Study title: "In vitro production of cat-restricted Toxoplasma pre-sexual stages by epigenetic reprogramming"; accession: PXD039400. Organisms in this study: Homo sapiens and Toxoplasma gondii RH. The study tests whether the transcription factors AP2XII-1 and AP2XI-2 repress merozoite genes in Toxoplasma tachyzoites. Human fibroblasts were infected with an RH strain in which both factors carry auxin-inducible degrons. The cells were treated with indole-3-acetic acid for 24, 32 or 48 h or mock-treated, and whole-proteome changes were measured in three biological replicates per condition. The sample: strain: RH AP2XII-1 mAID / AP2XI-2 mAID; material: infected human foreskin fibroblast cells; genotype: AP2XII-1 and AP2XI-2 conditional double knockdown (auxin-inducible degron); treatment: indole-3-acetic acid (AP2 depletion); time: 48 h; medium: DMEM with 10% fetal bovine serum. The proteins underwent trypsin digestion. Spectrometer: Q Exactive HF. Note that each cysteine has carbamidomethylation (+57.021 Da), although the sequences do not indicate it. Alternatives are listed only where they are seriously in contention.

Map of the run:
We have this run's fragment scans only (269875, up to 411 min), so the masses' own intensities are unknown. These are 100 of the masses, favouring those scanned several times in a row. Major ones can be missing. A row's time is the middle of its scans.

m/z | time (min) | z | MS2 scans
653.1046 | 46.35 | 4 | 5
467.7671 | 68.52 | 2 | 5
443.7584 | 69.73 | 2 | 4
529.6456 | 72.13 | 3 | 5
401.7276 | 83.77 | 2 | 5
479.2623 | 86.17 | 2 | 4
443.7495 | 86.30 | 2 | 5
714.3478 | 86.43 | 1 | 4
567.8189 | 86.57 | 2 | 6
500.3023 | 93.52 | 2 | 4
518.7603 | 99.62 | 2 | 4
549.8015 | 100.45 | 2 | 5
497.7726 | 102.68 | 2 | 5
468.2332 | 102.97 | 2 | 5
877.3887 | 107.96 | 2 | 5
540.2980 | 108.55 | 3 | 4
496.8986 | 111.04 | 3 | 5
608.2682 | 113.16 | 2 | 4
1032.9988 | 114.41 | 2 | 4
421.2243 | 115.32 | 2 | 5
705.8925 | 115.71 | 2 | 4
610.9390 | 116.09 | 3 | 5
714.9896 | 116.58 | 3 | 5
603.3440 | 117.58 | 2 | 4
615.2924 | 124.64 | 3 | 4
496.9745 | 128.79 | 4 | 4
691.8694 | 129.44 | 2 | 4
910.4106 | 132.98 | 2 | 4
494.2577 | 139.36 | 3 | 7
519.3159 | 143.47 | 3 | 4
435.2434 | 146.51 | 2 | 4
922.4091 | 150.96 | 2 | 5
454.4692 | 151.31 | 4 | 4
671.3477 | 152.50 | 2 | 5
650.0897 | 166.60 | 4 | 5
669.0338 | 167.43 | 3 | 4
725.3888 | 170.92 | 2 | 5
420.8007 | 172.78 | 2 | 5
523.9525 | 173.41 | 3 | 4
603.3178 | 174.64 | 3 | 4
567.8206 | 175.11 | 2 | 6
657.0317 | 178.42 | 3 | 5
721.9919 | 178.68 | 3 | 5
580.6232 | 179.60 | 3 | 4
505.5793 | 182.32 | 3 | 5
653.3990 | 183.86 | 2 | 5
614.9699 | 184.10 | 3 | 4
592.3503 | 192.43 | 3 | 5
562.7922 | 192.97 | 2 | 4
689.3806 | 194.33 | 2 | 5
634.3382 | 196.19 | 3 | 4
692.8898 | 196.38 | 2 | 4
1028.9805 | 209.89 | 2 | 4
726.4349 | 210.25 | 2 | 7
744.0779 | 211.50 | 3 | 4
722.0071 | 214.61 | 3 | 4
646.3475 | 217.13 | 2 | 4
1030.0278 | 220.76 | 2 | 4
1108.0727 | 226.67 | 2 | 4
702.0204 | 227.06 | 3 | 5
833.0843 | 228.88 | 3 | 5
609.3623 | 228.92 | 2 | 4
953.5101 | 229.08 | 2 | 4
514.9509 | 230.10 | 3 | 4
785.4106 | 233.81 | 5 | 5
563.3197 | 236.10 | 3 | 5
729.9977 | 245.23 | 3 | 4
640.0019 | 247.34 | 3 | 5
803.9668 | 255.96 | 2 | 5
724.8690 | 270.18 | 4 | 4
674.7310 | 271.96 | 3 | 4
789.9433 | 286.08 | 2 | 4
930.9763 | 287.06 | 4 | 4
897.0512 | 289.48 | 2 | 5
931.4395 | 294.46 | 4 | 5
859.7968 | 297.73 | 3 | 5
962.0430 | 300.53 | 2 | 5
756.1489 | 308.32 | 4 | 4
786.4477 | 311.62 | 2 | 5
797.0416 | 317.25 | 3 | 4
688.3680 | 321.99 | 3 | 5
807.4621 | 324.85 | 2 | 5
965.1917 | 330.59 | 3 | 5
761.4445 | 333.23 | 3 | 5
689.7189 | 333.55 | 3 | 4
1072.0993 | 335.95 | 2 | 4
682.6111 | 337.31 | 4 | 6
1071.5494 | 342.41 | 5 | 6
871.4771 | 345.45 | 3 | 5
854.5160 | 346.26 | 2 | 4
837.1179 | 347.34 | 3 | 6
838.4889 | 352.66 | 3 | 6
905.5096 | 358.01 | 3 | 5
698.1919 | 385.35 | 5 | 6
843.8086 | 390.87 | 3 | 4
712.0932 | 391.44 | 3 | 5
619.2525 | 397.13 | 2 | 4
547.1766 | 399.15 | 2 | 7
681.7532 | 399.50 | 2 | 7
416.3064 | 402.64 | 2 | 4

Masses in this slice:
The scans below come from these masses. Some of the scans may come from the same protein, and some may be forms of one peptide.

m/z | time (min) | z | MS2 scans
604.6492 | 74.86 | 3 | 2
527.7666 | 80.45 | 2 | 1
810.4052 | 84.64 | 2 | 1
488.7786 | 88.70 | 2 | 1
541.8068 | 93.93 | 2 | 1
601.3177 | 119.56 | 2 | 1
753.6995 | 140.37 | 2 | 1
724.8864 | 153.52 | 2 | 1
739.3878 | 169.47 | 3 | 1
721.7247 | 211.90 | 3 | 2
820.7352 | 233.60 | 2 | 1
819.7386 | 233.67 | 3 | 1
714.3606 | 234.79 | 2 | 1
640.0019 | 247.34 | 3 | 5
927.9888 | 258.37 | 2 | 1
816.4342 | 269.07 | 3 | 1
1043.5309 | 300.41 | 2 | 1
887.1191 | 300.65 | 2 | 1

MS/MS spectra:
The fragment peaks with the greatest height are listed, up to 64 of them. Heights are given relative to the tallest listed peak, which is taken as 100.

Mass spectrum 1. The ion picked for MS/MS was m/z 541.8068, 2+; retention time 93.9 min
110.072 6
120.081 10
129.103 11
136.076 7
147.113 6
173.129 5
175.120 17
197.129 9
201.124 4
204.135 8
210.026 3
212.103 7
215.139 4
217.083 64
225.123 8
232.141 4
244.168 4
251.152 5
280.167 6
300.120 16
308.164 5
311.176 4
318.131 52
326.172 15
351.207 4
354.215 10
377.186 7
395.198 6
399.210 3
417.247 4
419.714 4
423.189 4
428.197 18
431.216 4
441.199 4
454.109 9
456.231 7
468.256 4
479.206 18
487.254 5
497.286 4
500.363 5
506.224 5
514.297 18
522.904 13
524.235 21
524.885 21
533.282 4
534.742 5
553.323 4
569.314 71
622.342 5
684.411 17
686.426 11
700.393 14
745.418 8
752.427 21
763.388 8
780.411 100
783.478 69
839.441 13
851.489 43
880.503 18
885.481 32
Candidate sequences: none found

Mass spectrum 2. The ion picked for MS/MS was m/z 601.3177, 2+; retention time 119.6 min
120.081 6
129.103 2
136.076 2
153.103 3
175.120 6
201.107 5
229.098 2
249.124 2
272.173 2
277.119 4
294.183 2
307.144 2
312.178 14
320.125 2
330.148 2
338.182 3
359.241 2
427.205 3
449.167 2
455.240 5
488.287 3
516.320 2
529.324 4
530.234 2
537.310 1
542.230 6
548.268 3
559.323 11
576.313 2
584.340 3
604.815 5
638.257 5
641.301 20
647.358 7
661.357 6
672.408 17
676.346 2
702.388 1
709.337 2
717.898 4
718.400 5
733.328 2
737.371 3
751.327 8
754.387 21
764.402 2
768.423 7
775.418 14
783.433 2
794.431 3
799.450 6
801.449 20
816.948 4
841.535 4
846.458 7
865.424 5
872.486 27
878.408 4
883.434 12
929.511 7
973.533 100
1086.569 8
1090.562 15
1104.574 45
Candidate sequences: {"PMTAELAEALR": "99%"}
From: Contactin-associated protein 1 (CNTNAP1, P78357, Homo sapiens)
Labelled peaks:
| m/z | ion |
|---|---|
| 973.533 | y9 |
| 1104.574 | y10 |
| 872.486 | y8 |
| 801.449 | y7 |
| 672.408 | y6 |
| 559.323 | y5 |
| 1086.569 | y10-H2O |
| 175.120 | y1 |
| 201.107 | a2 |
| 488.287 | y4 |
| 783.433 | y7-H2O |
| 359.241 | y3 |
| 330.148 | b3 |
| 229.098 | b2 |
| 530.234 | b5 |

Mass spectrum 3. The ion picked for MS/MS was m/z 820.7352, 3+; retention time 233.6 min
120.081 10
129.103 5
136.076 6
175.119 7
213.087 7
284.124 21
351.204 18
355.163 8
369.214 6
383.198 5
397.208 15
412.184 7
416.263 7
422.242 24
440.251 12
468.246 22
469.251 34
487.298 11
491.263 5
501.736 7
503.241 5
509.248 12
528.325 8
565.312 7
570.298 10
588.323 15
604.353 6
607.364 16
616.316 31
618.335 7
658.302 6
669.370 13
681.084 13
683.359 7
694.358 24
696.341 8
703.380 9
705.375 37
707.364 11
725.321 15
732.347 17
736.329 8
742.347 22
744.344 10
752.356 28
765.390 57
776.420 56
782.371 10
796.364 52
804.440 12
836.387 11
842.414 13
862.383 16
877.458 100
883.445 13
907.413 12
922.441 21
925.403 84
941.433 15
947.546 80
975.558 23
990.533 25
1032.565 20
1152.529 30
Candidate sequences: {"GHTAVVEALLDAGANIEATDNYGR isolated at M+3": "60%", "GHTAVVEALLDAGAN(+0.98)IEATDNYGR isolated at M+2": "30%"}
A deamidated peptide is hard to tell from a heavier isotope of the unmodified one.
From: Ankyrin repeat domain-containing protein (BN1205_070630, B9QLU1, Toxoplasma gondii)
Labelled peaks (best match):
| m/z | ion |
|---|---|
| 925.403 | y8 |
| 765.390 | b8 |
| 796.364 | y7 |
| 1152.529 | y10 |
| 694.358 | b7 |
| 725.321 | y6 |
| 509.248 | y4 |
| 175.119 | y1 |
| 565.312 | b6 |
| 136.076 | Imm-Y |
| 383.198 | b8++ |

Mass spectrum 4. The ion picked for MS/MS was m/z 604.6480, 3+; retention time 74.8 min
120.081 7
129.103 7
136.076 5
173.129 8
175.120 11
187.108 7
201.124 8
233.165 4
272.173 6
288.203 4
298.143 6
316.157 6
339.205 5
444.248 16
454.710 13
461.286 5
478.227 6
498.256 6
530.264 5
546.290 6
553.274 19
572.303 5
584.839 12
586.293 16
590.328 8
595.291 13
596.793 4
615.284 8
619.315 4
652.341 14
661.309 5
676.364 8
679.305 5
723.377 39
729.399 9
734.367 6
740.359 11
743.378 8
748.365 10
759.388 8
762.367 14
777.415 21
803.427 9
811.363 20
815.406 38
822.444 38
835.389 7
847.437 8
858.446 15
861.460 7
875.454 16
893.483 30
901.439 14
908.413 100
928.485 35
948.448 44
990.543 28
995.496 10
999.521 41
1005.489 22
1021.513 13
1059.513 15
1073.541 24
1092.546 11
Candidate sequences: {"SILAGDQQALSLHSESR": "90%"}
From: CMGC kinase, Dyrk family (BN1205_044960, B9QFF6, Toxoplasma gondii)
Labelled peaks:
| m/z | ion |
|---|---|
| 999.521 | y9 |
| 815.406 | y7 |
| 928.485 | y8 |
| 175.120 | y1 |
| 201.124 | b2 |
| 173.129 | a2 |
| 615.284 | y5 |
| 478.227 | y4 |
| 619.315 | y11-H2O++ |
Further peaks fit a co-eluting peptide: FAPAVAVAGYSR, charge 2, m/z 604.83; its peaks: y5 553.274, y6 652.341, y7 723.377, y8 822.444, y9 893.483, y10 990.543

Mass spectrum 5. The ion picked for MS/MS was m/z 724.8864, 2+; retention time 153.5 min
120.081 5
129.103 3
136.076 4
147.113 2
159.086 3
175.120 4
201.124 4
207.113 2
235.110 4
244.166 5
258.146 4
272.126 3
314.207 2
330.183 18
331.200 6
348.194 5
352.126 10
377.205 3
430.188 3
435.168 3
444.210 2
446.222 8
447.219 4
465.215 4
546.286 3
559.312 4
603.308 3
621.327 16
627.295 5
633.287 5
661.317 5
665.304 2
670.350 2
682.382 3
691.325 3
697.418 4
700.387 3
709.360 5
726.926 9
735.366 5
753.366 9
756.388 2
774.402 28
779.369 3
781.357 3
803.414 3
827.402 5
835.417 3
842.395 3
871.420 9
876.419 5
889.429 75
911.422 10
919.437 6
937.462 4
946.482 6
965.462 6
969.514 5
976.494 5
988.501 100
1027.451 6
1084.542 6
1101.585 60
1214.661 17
Candidate sequences: {"FSLLVDSQLDSPK": "99%"}
From: Contactin-associated protein 1 (CNTNAP1, P78357, Homo sapiens)
Labelled peaks:
| m/z | ion |
|---|---|
| 988.501 | y9 |
| 889.429 | y8 |
| 1101.585 | y10 |
| 774.402 | y7 |
| 330.183 | b3-H2O |
| 1214.661 | y11 |
| 871.420 | y8-H2O |
| 446.222 | y4 |
| 331.200 | y3 |
| 120.081 | Imm-F |
| 244.166 | y2 |
| 348.194 | b3 |
| 559.312 | y5 |
| 235.110 | b2 |
| 201.124 | int SL |
| 129.103 | y1-H2O |
| 444.210 | int DSQL |
| 314.207 | int SLL |
| 147.113 | y1 |
| 670.350 | y6-NH3 |
| 756.388 | y7-H2O |
| 207.113 | a2 |

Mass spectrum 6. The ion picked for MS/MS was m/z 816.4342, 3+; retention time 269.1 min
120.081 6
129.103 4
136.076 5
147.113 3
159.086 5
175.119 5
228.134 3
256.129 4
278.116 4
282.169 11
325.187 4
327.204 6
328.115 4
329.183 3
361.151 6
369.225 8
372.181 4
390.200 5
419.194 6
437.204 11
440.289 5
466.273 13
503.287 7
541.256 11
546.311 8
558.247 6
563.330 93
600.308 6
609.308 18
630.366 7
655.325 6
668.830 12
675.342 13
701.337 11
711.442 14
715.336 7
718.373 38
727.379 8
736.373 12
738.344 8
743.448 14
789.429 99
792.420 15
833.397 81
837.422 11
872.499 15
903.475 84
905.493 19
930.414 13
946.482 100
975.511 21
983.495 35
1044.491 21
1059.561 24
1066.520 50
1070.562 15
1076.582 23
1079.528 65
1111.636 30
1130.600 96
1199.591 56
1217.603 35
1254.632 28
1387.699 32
Candidate sequences: {"ILGGVISAISEAAAQYNPEPPPPR": "90%"}
From: Calpain small subunit 1 (CAPNS1, P04632, Homo sapiens)
Labelled peaks:
| m/z | ion |
|---|---|
| 789.429 | y7 |
| 563.330 | y5 |
| 903.475 | y8 |
| 1066.520 | y9 |
| 1111.636 | b12 |
| 711.442 | b8 |
| 466.273 | y4 |
| 675.342 | y6-NH3 |
| 668.830 | y12++ |
| 282.169 | y5++ |
| 546.311 | y5-NH3 |
| 369.225 | y3 |
| 327.204 | int LGGV |
| 136.076 | Imm-Y |
| 175.119 | y1 |
| 440.289 | b5 |
| 228.134 | int LGG |
Further peaks fit a co-eluting peptide: KLM(+15.99)QLLEEDTVAILDSQLNEK, charge 3, m/z 816.10; its peaks: y1 147.113, y3 390.200, y4 503.287, b5 630.366, y6 718.373, b6 743.448, y7 833.397, b7 872.499, y8 946.482, b10 1217.603

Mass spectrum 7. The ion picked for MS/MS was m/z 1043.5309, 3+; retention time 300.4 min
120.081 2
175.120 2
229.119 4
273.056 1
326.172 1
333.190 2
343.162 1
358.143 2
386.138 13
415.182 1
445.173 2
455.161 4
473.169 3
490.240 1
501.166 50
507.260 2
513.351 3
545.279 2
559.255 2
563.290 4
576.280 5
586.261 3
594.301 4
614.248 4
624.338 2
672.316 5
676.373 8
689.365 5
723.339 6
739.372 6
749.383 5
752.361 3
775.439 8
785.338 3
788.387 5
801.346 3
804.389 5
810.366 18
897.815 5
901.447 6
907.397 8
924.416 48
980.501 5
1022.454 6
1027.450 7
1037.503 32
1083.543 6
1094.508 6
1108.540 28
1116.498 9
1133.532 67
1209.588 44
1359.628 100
Candidate sequences: unidentified
A peptide near this m/z would explain some peaks: AALPSHVVTMLDNFPTNLHPM(+15.99)SQLSAAVTALNSESNFAR, charge 4, m/z 1042.77; its peaks: y1 175.120, y5 594.301, b7 676.373, y6 723.339, y8 924.416, y9 1037.503, y10 1108.540, y11 1209.588

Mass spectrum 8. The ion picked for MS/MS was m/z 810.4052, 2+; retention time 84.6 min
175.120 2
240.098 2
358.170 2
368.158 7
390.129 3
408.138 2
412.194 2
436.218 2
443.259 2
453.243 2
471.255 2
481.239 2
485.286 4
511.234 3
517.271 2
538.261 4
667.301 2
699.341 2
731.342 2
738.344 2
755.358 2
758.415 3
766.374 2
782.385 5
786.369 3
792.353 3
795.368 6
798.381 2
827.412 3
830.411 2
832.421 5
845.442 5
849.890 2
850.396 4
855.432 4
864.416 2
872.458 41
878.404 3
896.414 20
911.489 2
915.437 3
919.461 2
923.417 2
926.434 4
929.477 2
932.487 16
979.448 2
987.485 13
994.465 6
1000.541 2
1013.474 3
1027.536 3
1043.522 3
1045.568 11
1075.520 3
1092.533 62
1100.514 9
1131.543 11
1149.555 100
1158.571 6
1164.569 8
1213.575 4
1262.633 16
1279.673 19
Candidate sequences: {"SVGNLGPVTQEEFSR": "99%"}
From: C2H2 type zinc-finger protein (BN1205_092450, A0A125YUH2, Toxoplasma gondii)
Labelled peaks:
| m/z | ion |
|---|---|
| 1149.555 | y10 |
| 1092.533 | y9 |
| 896.414 | y7 |
| 1262.633 | y11 |
| 1131.543 | y10-H2O |
| 795.368 | y6 |
| 538.261 | y4 |
| 1075.520 | y9-NH3 |
| 878.404 | y7-H2O |
| 453.243 | b5-H2O |
| 443.259 | a5 |
| 471.255 | b5 |
| 175.120 | y1 |
| 667.301 | y5 |
| 358.170 | b4 |

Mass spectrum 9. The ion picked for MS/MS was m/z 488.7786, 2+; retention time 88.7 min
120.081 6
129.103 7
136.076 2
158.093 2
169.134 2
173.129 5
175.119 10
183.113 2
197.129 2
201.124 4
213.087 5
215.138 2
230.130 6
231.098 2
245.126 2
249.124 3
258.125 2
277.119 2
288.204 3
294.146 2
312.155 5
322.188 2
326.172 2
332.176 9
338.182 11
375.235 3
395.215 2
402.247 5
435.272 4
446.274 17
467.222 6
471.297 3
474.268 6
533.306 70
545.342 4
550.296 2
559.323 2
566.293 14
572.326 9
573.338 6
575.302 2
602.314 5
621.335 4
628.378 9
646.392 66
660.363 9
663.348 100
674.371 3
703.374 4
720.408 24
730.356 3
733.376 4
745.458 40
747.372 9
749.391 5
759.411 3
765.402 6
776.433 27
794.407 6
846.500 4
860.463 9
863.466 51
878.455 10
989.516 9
Candidate sequences: {"ISLPVEYR": "99%"}
From: Putative transmembrane protein (BN1205_107730, B9QMD5, Toxoplasma gondii)
Labelled peaks:
| m/z | ion |
|---|---|
| 663.348 | y5 |
| 863.466 | y7 |
| 776.433 | y6 |
| 566.293 | y4 |
| 338.182 | y2 |
| 175.119 | y1 |
| 332.176 | y5++ |
| 467.222 | y3 |
| 173.129 | a2 |
| 201.124 | b2 |
| 759.411 | y6-NH3 |
| 183.113 | b2-H2O |
| 326.172 | int PVE |
| 158.093 | y1-NH3 |
| 136.076 | Imm-Y |

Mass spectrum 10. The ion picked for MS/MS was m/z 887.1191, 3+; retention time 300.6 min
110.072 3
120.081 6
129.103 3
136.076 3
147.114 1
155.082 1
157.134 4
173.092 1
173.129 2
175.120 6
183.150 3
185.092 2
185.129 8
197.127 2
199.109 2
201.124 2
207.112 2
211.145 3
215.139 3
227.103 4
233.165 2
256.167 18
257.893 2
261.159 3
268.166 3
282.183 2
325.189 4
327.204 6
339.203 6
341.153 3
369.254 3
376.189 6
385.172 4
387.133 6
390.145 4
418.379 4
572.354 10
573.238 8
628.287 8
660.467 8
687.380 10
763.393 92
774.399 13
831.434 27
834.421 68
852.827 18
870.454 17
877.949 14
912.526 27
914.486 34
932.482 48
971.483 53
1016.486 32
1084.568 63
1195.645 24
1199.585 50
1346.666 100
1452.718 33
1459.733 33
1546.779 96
Candidate sequences: {"LAALATSPECVSLFDLHAPFASWR": "99%"}
From: C2H2 type zinc-finger protein (BN1205_092450, A0A125YUH2, Toxoplasma gondii)
Labelled peaks:
| m/z | ion |
|---|---|
| 1346.666 | y11 |
| 1546.779 | y13 |
| 763.393 | y6 |
| 834.421 | y7 |
| 1084.568 | y9 |
| 971.483 | y8 |
| 1199.585 | y10 |
| 1459.733 | y12 |
| 1016.486 | y17++ |
| 256.167 | b3 |
| 185.129 | b2 |
| 120.081 | Imm-F |
| 387.133 | int PEC |
| 327.204 | int AALA |
| 376.189 | int LFD |
| 175.120 | y1 |
| 157.134 | a2 |
| 227.103 | int PE |
| 261.159 | int LF |
| 369.254 | b4 |
| 110.072 | Imm-H |
| 233.165 | int LF-CO |
| 173.129 | int SL-CO |
| 185.092 | int SP |
| 199.109 | int PE-CO |
| 201.124 | int SL |
| 155.082 | int AT-H2O |
| 173.092 | int AT |

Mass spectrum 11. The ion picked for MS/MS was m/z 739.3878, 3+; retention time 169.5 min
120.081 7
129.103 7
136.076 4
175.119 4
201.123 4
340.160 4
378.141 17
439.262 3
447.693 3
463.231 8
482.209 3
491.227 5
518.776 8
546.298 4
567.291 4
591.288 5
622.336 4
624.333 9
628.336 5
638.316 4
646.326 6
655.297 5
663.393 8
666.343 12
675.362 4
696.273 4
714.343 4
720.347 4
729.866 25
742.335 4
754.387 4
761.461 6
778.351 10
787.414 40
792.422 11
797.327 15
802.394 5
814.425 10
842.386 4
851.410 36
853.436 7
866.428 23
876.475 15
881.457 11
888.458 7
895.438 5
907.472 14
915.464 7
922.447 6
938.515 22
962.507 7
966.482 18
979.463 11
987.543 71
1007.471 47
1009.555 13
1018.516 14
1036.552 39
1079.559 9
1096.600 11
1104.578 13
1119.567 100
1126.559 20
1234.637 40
Candidate sequences: {"ADEGHWTPLLSAASAGHLGVVK": "90%"}
From: Ankyrin repeat domain-containing protein (BN1205_070630, B9QLU1, Toxoplasma gondii)
Labelled peaks:
| m/z | ion |
|---|---|
| 1007.471 | b9 |
| 851.410 | b17++ |
| 797.327 | b7 |
| 979.463 | a9 |
| 1096.600 | y12 |
| 129.103 | y1-H2O |
| 842.386 | b17-H2O++ |
| 696.273 | b6 |
| 447.693 | b8++ |

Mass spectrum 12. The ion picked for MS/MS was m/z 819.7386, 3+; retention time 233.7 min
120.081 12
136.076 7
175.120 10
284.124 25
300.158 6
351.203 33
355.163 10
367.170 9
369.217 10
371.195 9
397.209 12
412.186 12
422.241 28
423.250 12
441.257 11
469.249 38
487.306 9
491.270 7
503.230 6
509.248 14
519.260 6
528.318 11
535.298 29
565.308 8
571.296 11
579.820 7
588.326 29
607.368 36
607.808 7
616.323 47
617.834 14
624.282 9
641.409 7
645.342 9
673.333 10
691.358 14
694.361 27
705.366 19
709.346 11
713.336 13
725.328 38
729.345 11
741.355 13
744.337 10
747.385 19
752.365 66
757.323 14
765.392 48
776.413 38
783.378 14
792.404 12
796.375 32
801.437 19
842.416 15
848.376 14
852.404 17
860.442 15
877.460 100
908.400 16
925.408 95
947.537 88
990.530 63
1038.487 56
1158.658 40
Candidate sequences: {"GHTAVVEALLDAGANIEATDNYGR": "90%"}
From: Ankyrin repeat domain-containing protein (BN1205_070630, B9QLU1, Toxoplasma gondii)
Labelled peaks:
| m/z | ion |
|---|---|
| 925.408 | y8 |
| 1038.487 | y9 |
| 765.392 | b8 |
| 725.328 | y6 |
| 694.361 | b7 |
| 747.385 | b8-H2O |
| 617.834 | b13++ |
| 509.248 | y4 |
| 175.120 | y1 |
| 624.282 | y5 |
| 367.170 | b4 |
| 565.308 | b6 |
| 136.076 | Imm-Y |
| 300.158 | int VEA |

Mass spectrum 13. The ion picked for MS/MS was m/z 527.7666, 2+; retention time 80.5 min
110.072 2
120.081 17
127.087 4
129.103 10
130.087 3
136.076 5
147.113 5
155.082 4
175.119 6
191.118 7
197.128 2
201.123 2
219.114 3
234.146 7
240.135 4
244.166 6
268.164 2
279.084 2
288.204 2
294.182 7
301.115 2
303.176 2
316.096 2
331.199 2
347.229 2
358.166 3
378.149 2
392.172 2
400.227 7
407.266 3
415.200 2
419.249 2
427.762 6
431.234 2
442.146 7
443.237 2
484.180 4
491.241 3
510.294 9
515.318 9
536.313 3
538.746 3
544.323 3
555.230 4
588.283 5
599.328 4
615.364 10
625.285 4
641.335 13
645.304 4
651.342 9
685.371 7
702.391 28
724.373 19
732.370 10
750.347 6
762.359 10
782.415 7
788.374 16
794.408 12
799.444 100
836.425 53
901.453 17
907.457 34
Candidate sequences: {"FAGQDELFK": "99%"}
From: Ankyrin repeat domain-containing protein (BN1205_070630, B9QLU1, Toxoplasma gondii)
Labelled peaks:
| m/z | ion |
|---|---|
| 836.425 | y7 |
| 907.457 | y8 |
| 120.081 | Imm-F |
| 762.359 | y6-NH3 |
| 129.103 | y1-H2O |
| 651.342 | y5 |
| 191.118 | a2 |
| 294.182 | y2 |
| 147.113 | y1 |
| 536.313 | y4 |
| 407.266 | y3 |
| 358.166 | int DEL |
| 219.114 | b2 |
| 130.087 | y1-NH3 |
| 301.115 | int GQD |
Further peaks fit a co-eluting peptide: GPLM(+15.99)MYISK, charge 2, m/z 528.27; its peaks: b2 155.082, y2 234.146, y3 347.229, b4 415.200, y4 510.294, y5 641.335, y6 788.374, y7 901.453

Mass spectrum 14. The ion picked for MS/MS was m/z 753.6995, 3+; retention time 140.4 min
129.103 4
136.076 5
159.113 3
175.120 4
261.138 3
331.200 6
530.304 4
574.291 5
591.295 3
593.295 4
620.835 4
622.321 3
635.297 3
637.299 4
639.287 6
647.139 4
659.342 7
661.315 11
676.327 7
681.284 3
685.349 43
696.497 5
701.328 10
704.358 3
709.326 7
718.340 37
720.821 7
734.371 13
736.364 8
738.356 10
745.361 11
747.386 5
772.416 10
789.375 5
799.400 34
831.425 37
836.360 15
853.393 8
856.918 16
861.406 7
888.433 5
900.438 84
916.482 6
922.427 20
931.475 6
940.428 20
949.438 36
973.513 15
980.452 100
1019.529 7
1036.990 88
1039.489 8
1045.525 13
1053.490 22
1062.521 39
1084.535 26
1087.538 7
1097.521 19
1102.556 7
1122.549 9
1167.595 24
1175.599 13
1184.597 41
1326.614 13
Candidate sequences: {"SVLCSDLDERPELCEALPR": "99%"}
From: Uncharacterized protein (TGVEG_294890, A0A125YHC3, Toxoplasma gondii)
Labelled peaks:
| m/z | ion |
|---|---|
| 980.452 | y16++ |
| 1036.990 | y17++ |
| 900.438 | y15++ |
| 685.349 | y11++ |
| 799.400 | y13++ |
| 1084.535 | y9 |
| 856.918 | y14++ |
| 745.361 | y6 |
| 701.328 | b12++ |
| 620.835 | y10++ |
| 175.120 | y1 |
| 159.113 | a2 |

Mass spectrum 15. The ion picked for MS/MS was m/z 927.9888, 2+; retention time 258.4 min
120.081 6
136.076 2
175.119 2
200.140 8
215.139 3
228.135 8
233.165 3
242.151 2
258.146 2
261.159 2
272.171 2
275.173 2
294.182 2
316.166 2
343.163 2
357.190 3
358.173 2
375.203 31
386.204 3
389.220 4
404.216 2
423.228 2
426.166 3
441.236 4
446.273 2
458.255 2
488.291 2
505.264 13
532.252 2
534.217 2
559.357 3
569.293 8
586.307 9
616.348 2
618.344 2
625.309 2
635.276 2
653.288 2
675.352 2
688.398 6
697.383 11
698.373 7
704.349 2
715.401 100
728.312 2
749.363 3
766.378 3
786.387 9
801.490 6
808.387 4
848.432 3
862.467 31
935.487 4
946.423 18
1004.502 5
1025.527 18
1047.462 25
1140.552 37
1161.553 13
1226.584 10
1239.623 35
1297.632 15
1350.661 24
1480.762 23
Candidate sequences: {"NLFIQVDYFPLTEQK": "99%"}
From: Contactin-associated protein 1 (CNTNAP1, P78357, Homo sapiens)
Labelled peaks:
| m/z | ion |
|---|---|
| 715.401 | b6 |
| 1140.552 | b9 |
| 1239.623 | y10 |
| 375.203 | b3 |
| 862.467 | y7 |
| 1350.661 | y11-NH3 |
| 1480.762 | y12 |
| 1025.527 | y8 |
| 505.264 | y4 |
| 697.383 | y6-H2O |
| 569.293 | int PLTEQ |
| 228.135 | b2 |
| 200.140 | a2 |
| 698.373 | b6-NH3 |
| 120.081 | Imm-F |
| 441.236 | int PLTE |
| 389.220 | int FIQ |
| 357.190 | b3-H2O |
| 215.139 | int LT |
| 426.166 | int DYF |
| 386.204 | y3-H2O |
| 233.165 | int LF-CO |
| 675.352 | y11-H2O++ |
| 261.159 | int LF |
| 618.344 | y5 |
| 275.173 | y2 |
| 242.151 | int IQ |
| 616.348 | b5 |
| 488.291 | b4 |
| 343.163 | int QVD |
| 136.076 | Imm-Y |
| 423.228 | y7-NH3++ |
| 404.216 | y3 |
| 358.173 | b3-NH3 |
| 258.146 | y2-NH3 |

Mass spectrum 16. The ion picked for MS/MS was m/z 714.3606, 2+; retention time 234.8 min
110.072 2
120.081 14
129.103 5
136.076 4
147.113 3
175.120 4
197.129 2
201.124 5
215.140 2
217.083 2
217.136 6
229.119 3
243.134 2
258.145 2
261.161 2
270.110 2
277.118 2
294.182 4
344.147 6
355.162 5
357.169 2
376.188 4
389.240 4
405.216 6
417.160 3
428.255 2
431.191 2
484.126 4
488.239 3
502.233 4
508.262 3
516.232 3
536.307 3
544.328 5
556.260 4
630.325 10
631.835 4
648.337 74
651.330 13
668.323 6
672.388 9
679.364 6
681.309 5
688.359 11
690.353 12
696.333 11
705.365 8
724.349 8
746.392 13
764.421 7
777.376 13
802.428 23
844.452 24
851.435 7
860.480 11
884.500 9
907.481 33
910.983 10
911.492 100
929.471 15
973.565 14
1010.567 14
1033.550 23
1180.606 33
Candidate sequences: {"ATDEVFIDFLEK isolated at M+1": "99%"}
From: CMGC kinase, Dyrk family (BN1205_044960, B9QFF6, Toxoplasma gondii)
Labelled peaks:
| m/z | ion |
|---|---|
| 911.492 | y7 |
| 120.081 | Imm-F |
| 1010.567 | y8 |
| 651.330 | y5 |
| 764.421 | y6 |
| 344.147 | int DEV |
| 129.103 | y1-H2O |
| 389.240 | y3 |
| 376.188 | int EVF |
| 417.160 | b4 |
| 516.232 | b5 |
| 536.307 | y4 |
| 488.239 | a5 |
| 147.113 | y1 |
| 270.110 | b3-H2O |
| 258.145 | y2-H2O |

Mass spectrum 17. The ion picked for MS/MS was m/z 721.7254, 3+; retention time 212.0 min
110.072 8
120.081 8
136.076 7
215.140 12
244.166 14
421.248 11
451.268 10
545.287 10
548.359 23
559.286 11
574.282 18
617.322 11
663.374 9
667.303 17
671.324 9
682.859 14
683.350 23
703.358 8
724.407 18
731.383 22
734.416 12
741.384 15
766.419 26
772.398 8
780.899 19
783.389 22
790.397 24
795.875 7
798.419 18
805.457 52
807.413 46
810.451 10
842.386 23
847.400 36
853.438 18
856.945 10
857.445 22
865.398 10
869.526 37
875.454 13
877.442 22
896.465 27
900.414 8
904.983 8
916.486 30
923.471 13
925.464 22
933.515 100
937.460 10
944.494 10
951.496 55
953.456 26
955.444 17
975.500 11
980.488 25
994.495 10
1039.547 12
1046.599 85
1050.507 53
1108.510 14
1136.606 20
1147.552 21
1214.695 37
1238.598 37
Candidate sequences: {"SLLHVACAAGHLQAADFLLR": "99%"}
From: Ankyrin repeat domain-containing protein (BN1205_070630, B9QLU1, Toxoplasma gondii)
Labelled peaks:
| m/z | ion |
|---|---|
| 933.515 | y8 |
| 1046.599 | y9 |
| 805.457 | y7 |
| 807.413 | y15++ |
| 916.486 | y8-NH3 |
| 980.488 | b10 |
| 548.359 | y4 |
| 925.464 | y17++ |
| 798.419 | y15-H2O++ |
| 923.471 | b9 |
| 734.416 | y6 |
| 559.286 | b11++ |
| 617.322 | y17+++ |
| 856.945 | y16++ |
| 451.268 | b4 |
| 663.374 | y5 |
| 110.072 | Imm-H |
| 120.081 | Imm-F |

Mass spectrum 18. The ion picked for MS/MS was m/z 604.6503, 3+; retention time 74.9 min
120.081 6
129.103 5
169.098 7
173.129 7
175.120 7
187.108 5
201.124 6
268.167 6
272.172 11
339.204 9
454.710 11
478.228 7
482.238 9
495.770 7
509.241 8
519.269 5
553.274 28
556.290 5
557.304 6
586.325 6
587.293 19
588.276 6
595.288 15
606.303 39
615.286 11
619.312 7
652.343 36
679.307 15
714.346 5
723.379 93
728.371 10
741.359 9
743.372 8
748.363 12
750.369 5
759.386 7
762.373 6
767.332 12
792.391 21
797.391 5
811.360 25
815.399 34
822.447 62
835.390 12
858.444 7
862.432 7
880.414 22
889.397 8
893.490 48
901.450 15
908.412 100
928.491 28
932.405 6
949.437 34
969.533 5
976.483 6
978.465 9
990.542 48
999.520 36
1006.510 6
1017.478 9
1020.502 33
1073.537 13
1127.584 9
Same precursor as scan 4 and at about the same time. The peaks in common include that scan's b2, y1, y4, y5, y7, y8 and y9.
Candidate sequences: {"SILAGDQQALSLHSESR": "99%"}
From: CMGC kinase, Dyrk family (BN1205_044960, B9QFF6, Toxoplasma gondii)
Labelled peaks:
| m/z | ion |
|---|---|
| 999.520 | y9 |
| 815.399 | y7 |
| 928.491 | y8 |
| 615.286 | y5 |
| 728.371 | y6 |
| 741.359 | y14-NH3++ |
| 1127.584 | y10 |
| 478.228 | y4 |
| 173.129 | a2 |
| 175.120 | y1 |
| 619.312 | y11-H2O++ |
| 201.124 | b2 |
| 714.346 | y13++ |
| 797.391 | y7-H2O |
Further peaks fit a co-eluting peptide: FAPAVAVAGYSR, charge 2, m/z 604.83; its peaks: y4 482.238, y5 553.274, y6 652.343, y7 723.379, y8 822.447, y9 893.490, y10 990.542

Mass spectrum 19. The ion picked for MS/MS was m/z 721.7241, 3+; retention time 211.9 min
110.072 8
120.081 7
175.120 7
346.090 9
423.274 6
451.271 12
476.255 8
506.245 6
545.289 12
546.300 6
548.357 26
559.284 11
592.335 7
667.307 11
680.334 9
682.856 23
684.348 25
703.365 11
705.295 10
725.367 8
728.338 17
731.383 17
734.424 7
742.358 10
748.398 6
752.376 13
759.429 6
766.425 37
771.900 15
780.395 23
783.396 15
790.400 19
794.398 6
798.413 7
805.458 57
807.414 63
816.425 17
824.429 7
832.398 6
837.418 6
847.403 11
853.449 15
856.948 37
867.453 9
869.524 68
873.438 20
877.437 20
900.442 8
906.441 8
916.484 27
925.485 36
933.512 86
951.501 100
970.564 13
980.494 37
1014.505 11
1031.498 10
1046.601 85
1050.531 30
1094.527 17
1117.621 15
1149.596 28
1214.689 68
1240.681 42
The same precursor as scan 17 and at about the same time. The peaks in common include that scan's y4, y6, y7, y8, y9, y15++, y16++ and y17++.
Candidate sequences: {"SLLHVACAAGHLQAADFLLR": "99%"}
From: Ankyrin repeat domain-containing protein (BN1205_070630, B9QLU1, Toxoplasma gondii)
Labelled peaks:
| m/z | ion |
|---|---|
| 933.512 | y8 |
| 1046.601 | y9 |
| 807.414 | y15++ |
| 805.458 | y7 |
| 1240.681 | y11 |
| 856.948 | y16++ |
| 980.494 | b10 |
| 925.485 | y17++ |
| 916.484 | y8-NH3 |
| 548.357 | y4 |
| 873.438 | b17-NH3++ |
| 771.900 | y14++ |
| 451.271 | b4 |
| 559.284 | b11++ |
| 110.072 | Imm-H |
| 734.424 | y6 |
| 798.413 | y15-H2O++ |
| 592.335 | y10++ |
| 175.120 | y1 |
| 120.081 | Imm-F |
| 423.274 | a4 |
Further peaks fit a co-eluting peptide: NLPFTPILASVNR, charge 2, m/z 721.41; its peaks: y5 546.300, y8 869.524, y9 970.564, y11 1214.689

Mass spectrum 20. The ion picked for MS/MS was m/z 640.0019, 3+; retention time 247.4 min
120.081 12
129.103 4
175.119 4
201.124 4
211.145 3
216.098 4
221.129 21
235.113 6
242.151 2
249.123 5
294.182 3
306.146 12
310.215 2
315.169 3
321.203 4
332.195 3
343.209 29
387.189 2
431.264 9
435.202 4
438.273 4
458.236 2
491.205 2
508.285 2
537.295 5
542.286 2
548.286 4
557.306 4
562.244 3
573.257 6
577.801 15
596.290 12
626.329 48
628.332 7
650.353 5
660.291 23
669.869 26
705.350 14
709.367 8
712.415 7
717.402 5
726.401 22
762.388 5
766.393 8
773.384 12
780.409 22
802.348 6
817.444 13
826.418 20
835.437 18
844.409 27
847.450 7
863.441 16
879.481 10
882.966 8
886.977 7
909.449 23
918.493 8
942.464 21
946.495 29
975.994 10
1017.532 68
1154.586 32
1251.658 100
Candidate sequences: {"TFSFALPHAEFLVDPAR": "99%"}
From: C2H2 type zinc-finger protein (BN1205_092450, A0A125YUH2, Toxoplasma gondii)
Labelled peaks:
| m/z | ion |
|---|---|
| 1251.658 | y11 |
| 1017.532 | y9 |
| 626.329 | y11++ |
| 1154.586 | y10 |
| 946.495 | y8 |
| 343.209 | y3 |
| 221.129 | a2 |
| 835.437 | y15++ |
| 863.441 | b16-H2O++ |
| 577.801 | y10++ |
| 817.444 | y7 |
| 120.081 | Imm-F |
| 306.146 | int SFA |
| 249.123 | b2 |
| 175.119 | y1 |
| 435.202 | int PHAE |
| 557.306 | y5 |
| 332.195 | int FAL |
| 211.145 | int LP |
| 458.236 | y4 |
Further peaks fit a co-eluting peptide: AGISQFDAIELHDTLVALSM(+15.99)NHR, charge 4, m/z 639.33; its peaks: b3 242.151, y4 573.257, y5 660.291, y7 844.409

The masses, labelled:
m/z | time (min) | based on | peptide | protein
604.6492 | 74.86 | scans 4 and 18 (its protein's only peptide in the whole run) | SILAGDQQALSLHSESR | CMGC kinase, Dyrk family (B9QFF6) (rests on one peptide)
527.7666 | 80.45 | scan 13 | FAGQDELFK | Ankyrin repeat domain-containing protein (B9QLU1)
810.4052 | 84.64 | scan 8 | SVGNLGPVTQEEFSR | C2H2 type zinc-finger protein (A0A125YUH2)
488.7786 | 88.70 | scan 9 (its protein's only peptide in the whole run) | ISLPVEYR | Putative transmembrane protein (B9QMD5) (rests on one peptide)
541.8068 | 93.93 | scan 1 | unlabelled | -
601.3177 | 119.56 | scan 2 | PMTAELAEALR | CNTNAP1
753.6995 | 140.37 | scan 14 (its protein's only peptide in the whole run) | SVLCSDLDERPELCEALPR | Uncharacterized protein (A0A125YHC3) (rests on one peptide)
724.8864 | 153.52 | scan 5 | FSLLVDSQLDSPK | CNTNAP1
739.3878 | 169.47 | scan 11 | ADEGHWTPLLSAASAGHLGVVK | Ankyrin repeat domain-containing protein (B9QLU1)
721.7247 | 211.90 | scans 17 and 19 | SLLHVACAAGHLQAADFLLR | Ankyrin repeat domain-containing protein (B9QLU1)
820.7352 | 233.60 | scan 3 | GHTAVVEALLDAGANIEATDNYGR isolated at M+3 (uncertain) | Ankyrin repeat domain-containing protein (B9QLU1)
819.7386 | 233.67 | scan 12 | GHTAVVEALLDAGANIEATDNYGR | Ankyrin repeat domain-containing protein (B9QLU1)
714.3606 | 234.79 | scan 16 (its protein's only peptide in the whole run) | ATDEVFIDFLEK isolated at M+1 | CMGC kinase, Dyrk family (B9QFF6) (rests on one peptide)
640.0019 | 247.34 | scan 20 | TFSFALPHAEFLVDPAR | C2H2 type zinc-finger protein (A0A125YUH2)
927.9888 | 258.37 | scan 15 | NLFIQVDYFPLTEQK | CNTNAP1
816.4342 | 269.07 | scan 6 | ILGGVISAISEAAAQYNPEPPPPR | CAPNS1
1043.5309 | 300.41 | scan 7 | unlabelled | -
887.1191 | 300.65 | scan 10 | LAALATSPECVSLFDLHAPFASWR | C2H2 type zinc-finger protein (A0A125YUH2)

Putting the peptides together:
- Scans 2, 5 and 15: 3 peptides of Contactin-associated protein 1 (CNTNAP1, P78357, Homo sapiens). These scans cover residues 1154-1181 and 1230-1240 of its 1384 residues.
- Scans 3, 11, 12, 13, 17 and 19: 4 peptides of Ankyrin repeat domain-containing protein (BN1205_070630, B9QLU1, Toxoplasma gondii). These scans cover residues 4-12, 66-85, 93-114 and 166-189 of its 294 residues.
- Scans 4, 16 and 18: 2 peptides of CMGC kinase, Dyrk family (BN1205_044960, B9QFF6, Toxoplasma gondii). These scans cover residues 207-223 and 1139-1150 of its 1180 residues.
- Scans 8, 10 and 20: 3 peptides of C2H2 type zinc-finger protein (BN1205_092450, A0A125YUH2, Toxoplasma gondii). These scans cover residues 50-64, 213-236 and 245-261 of its 589 residues.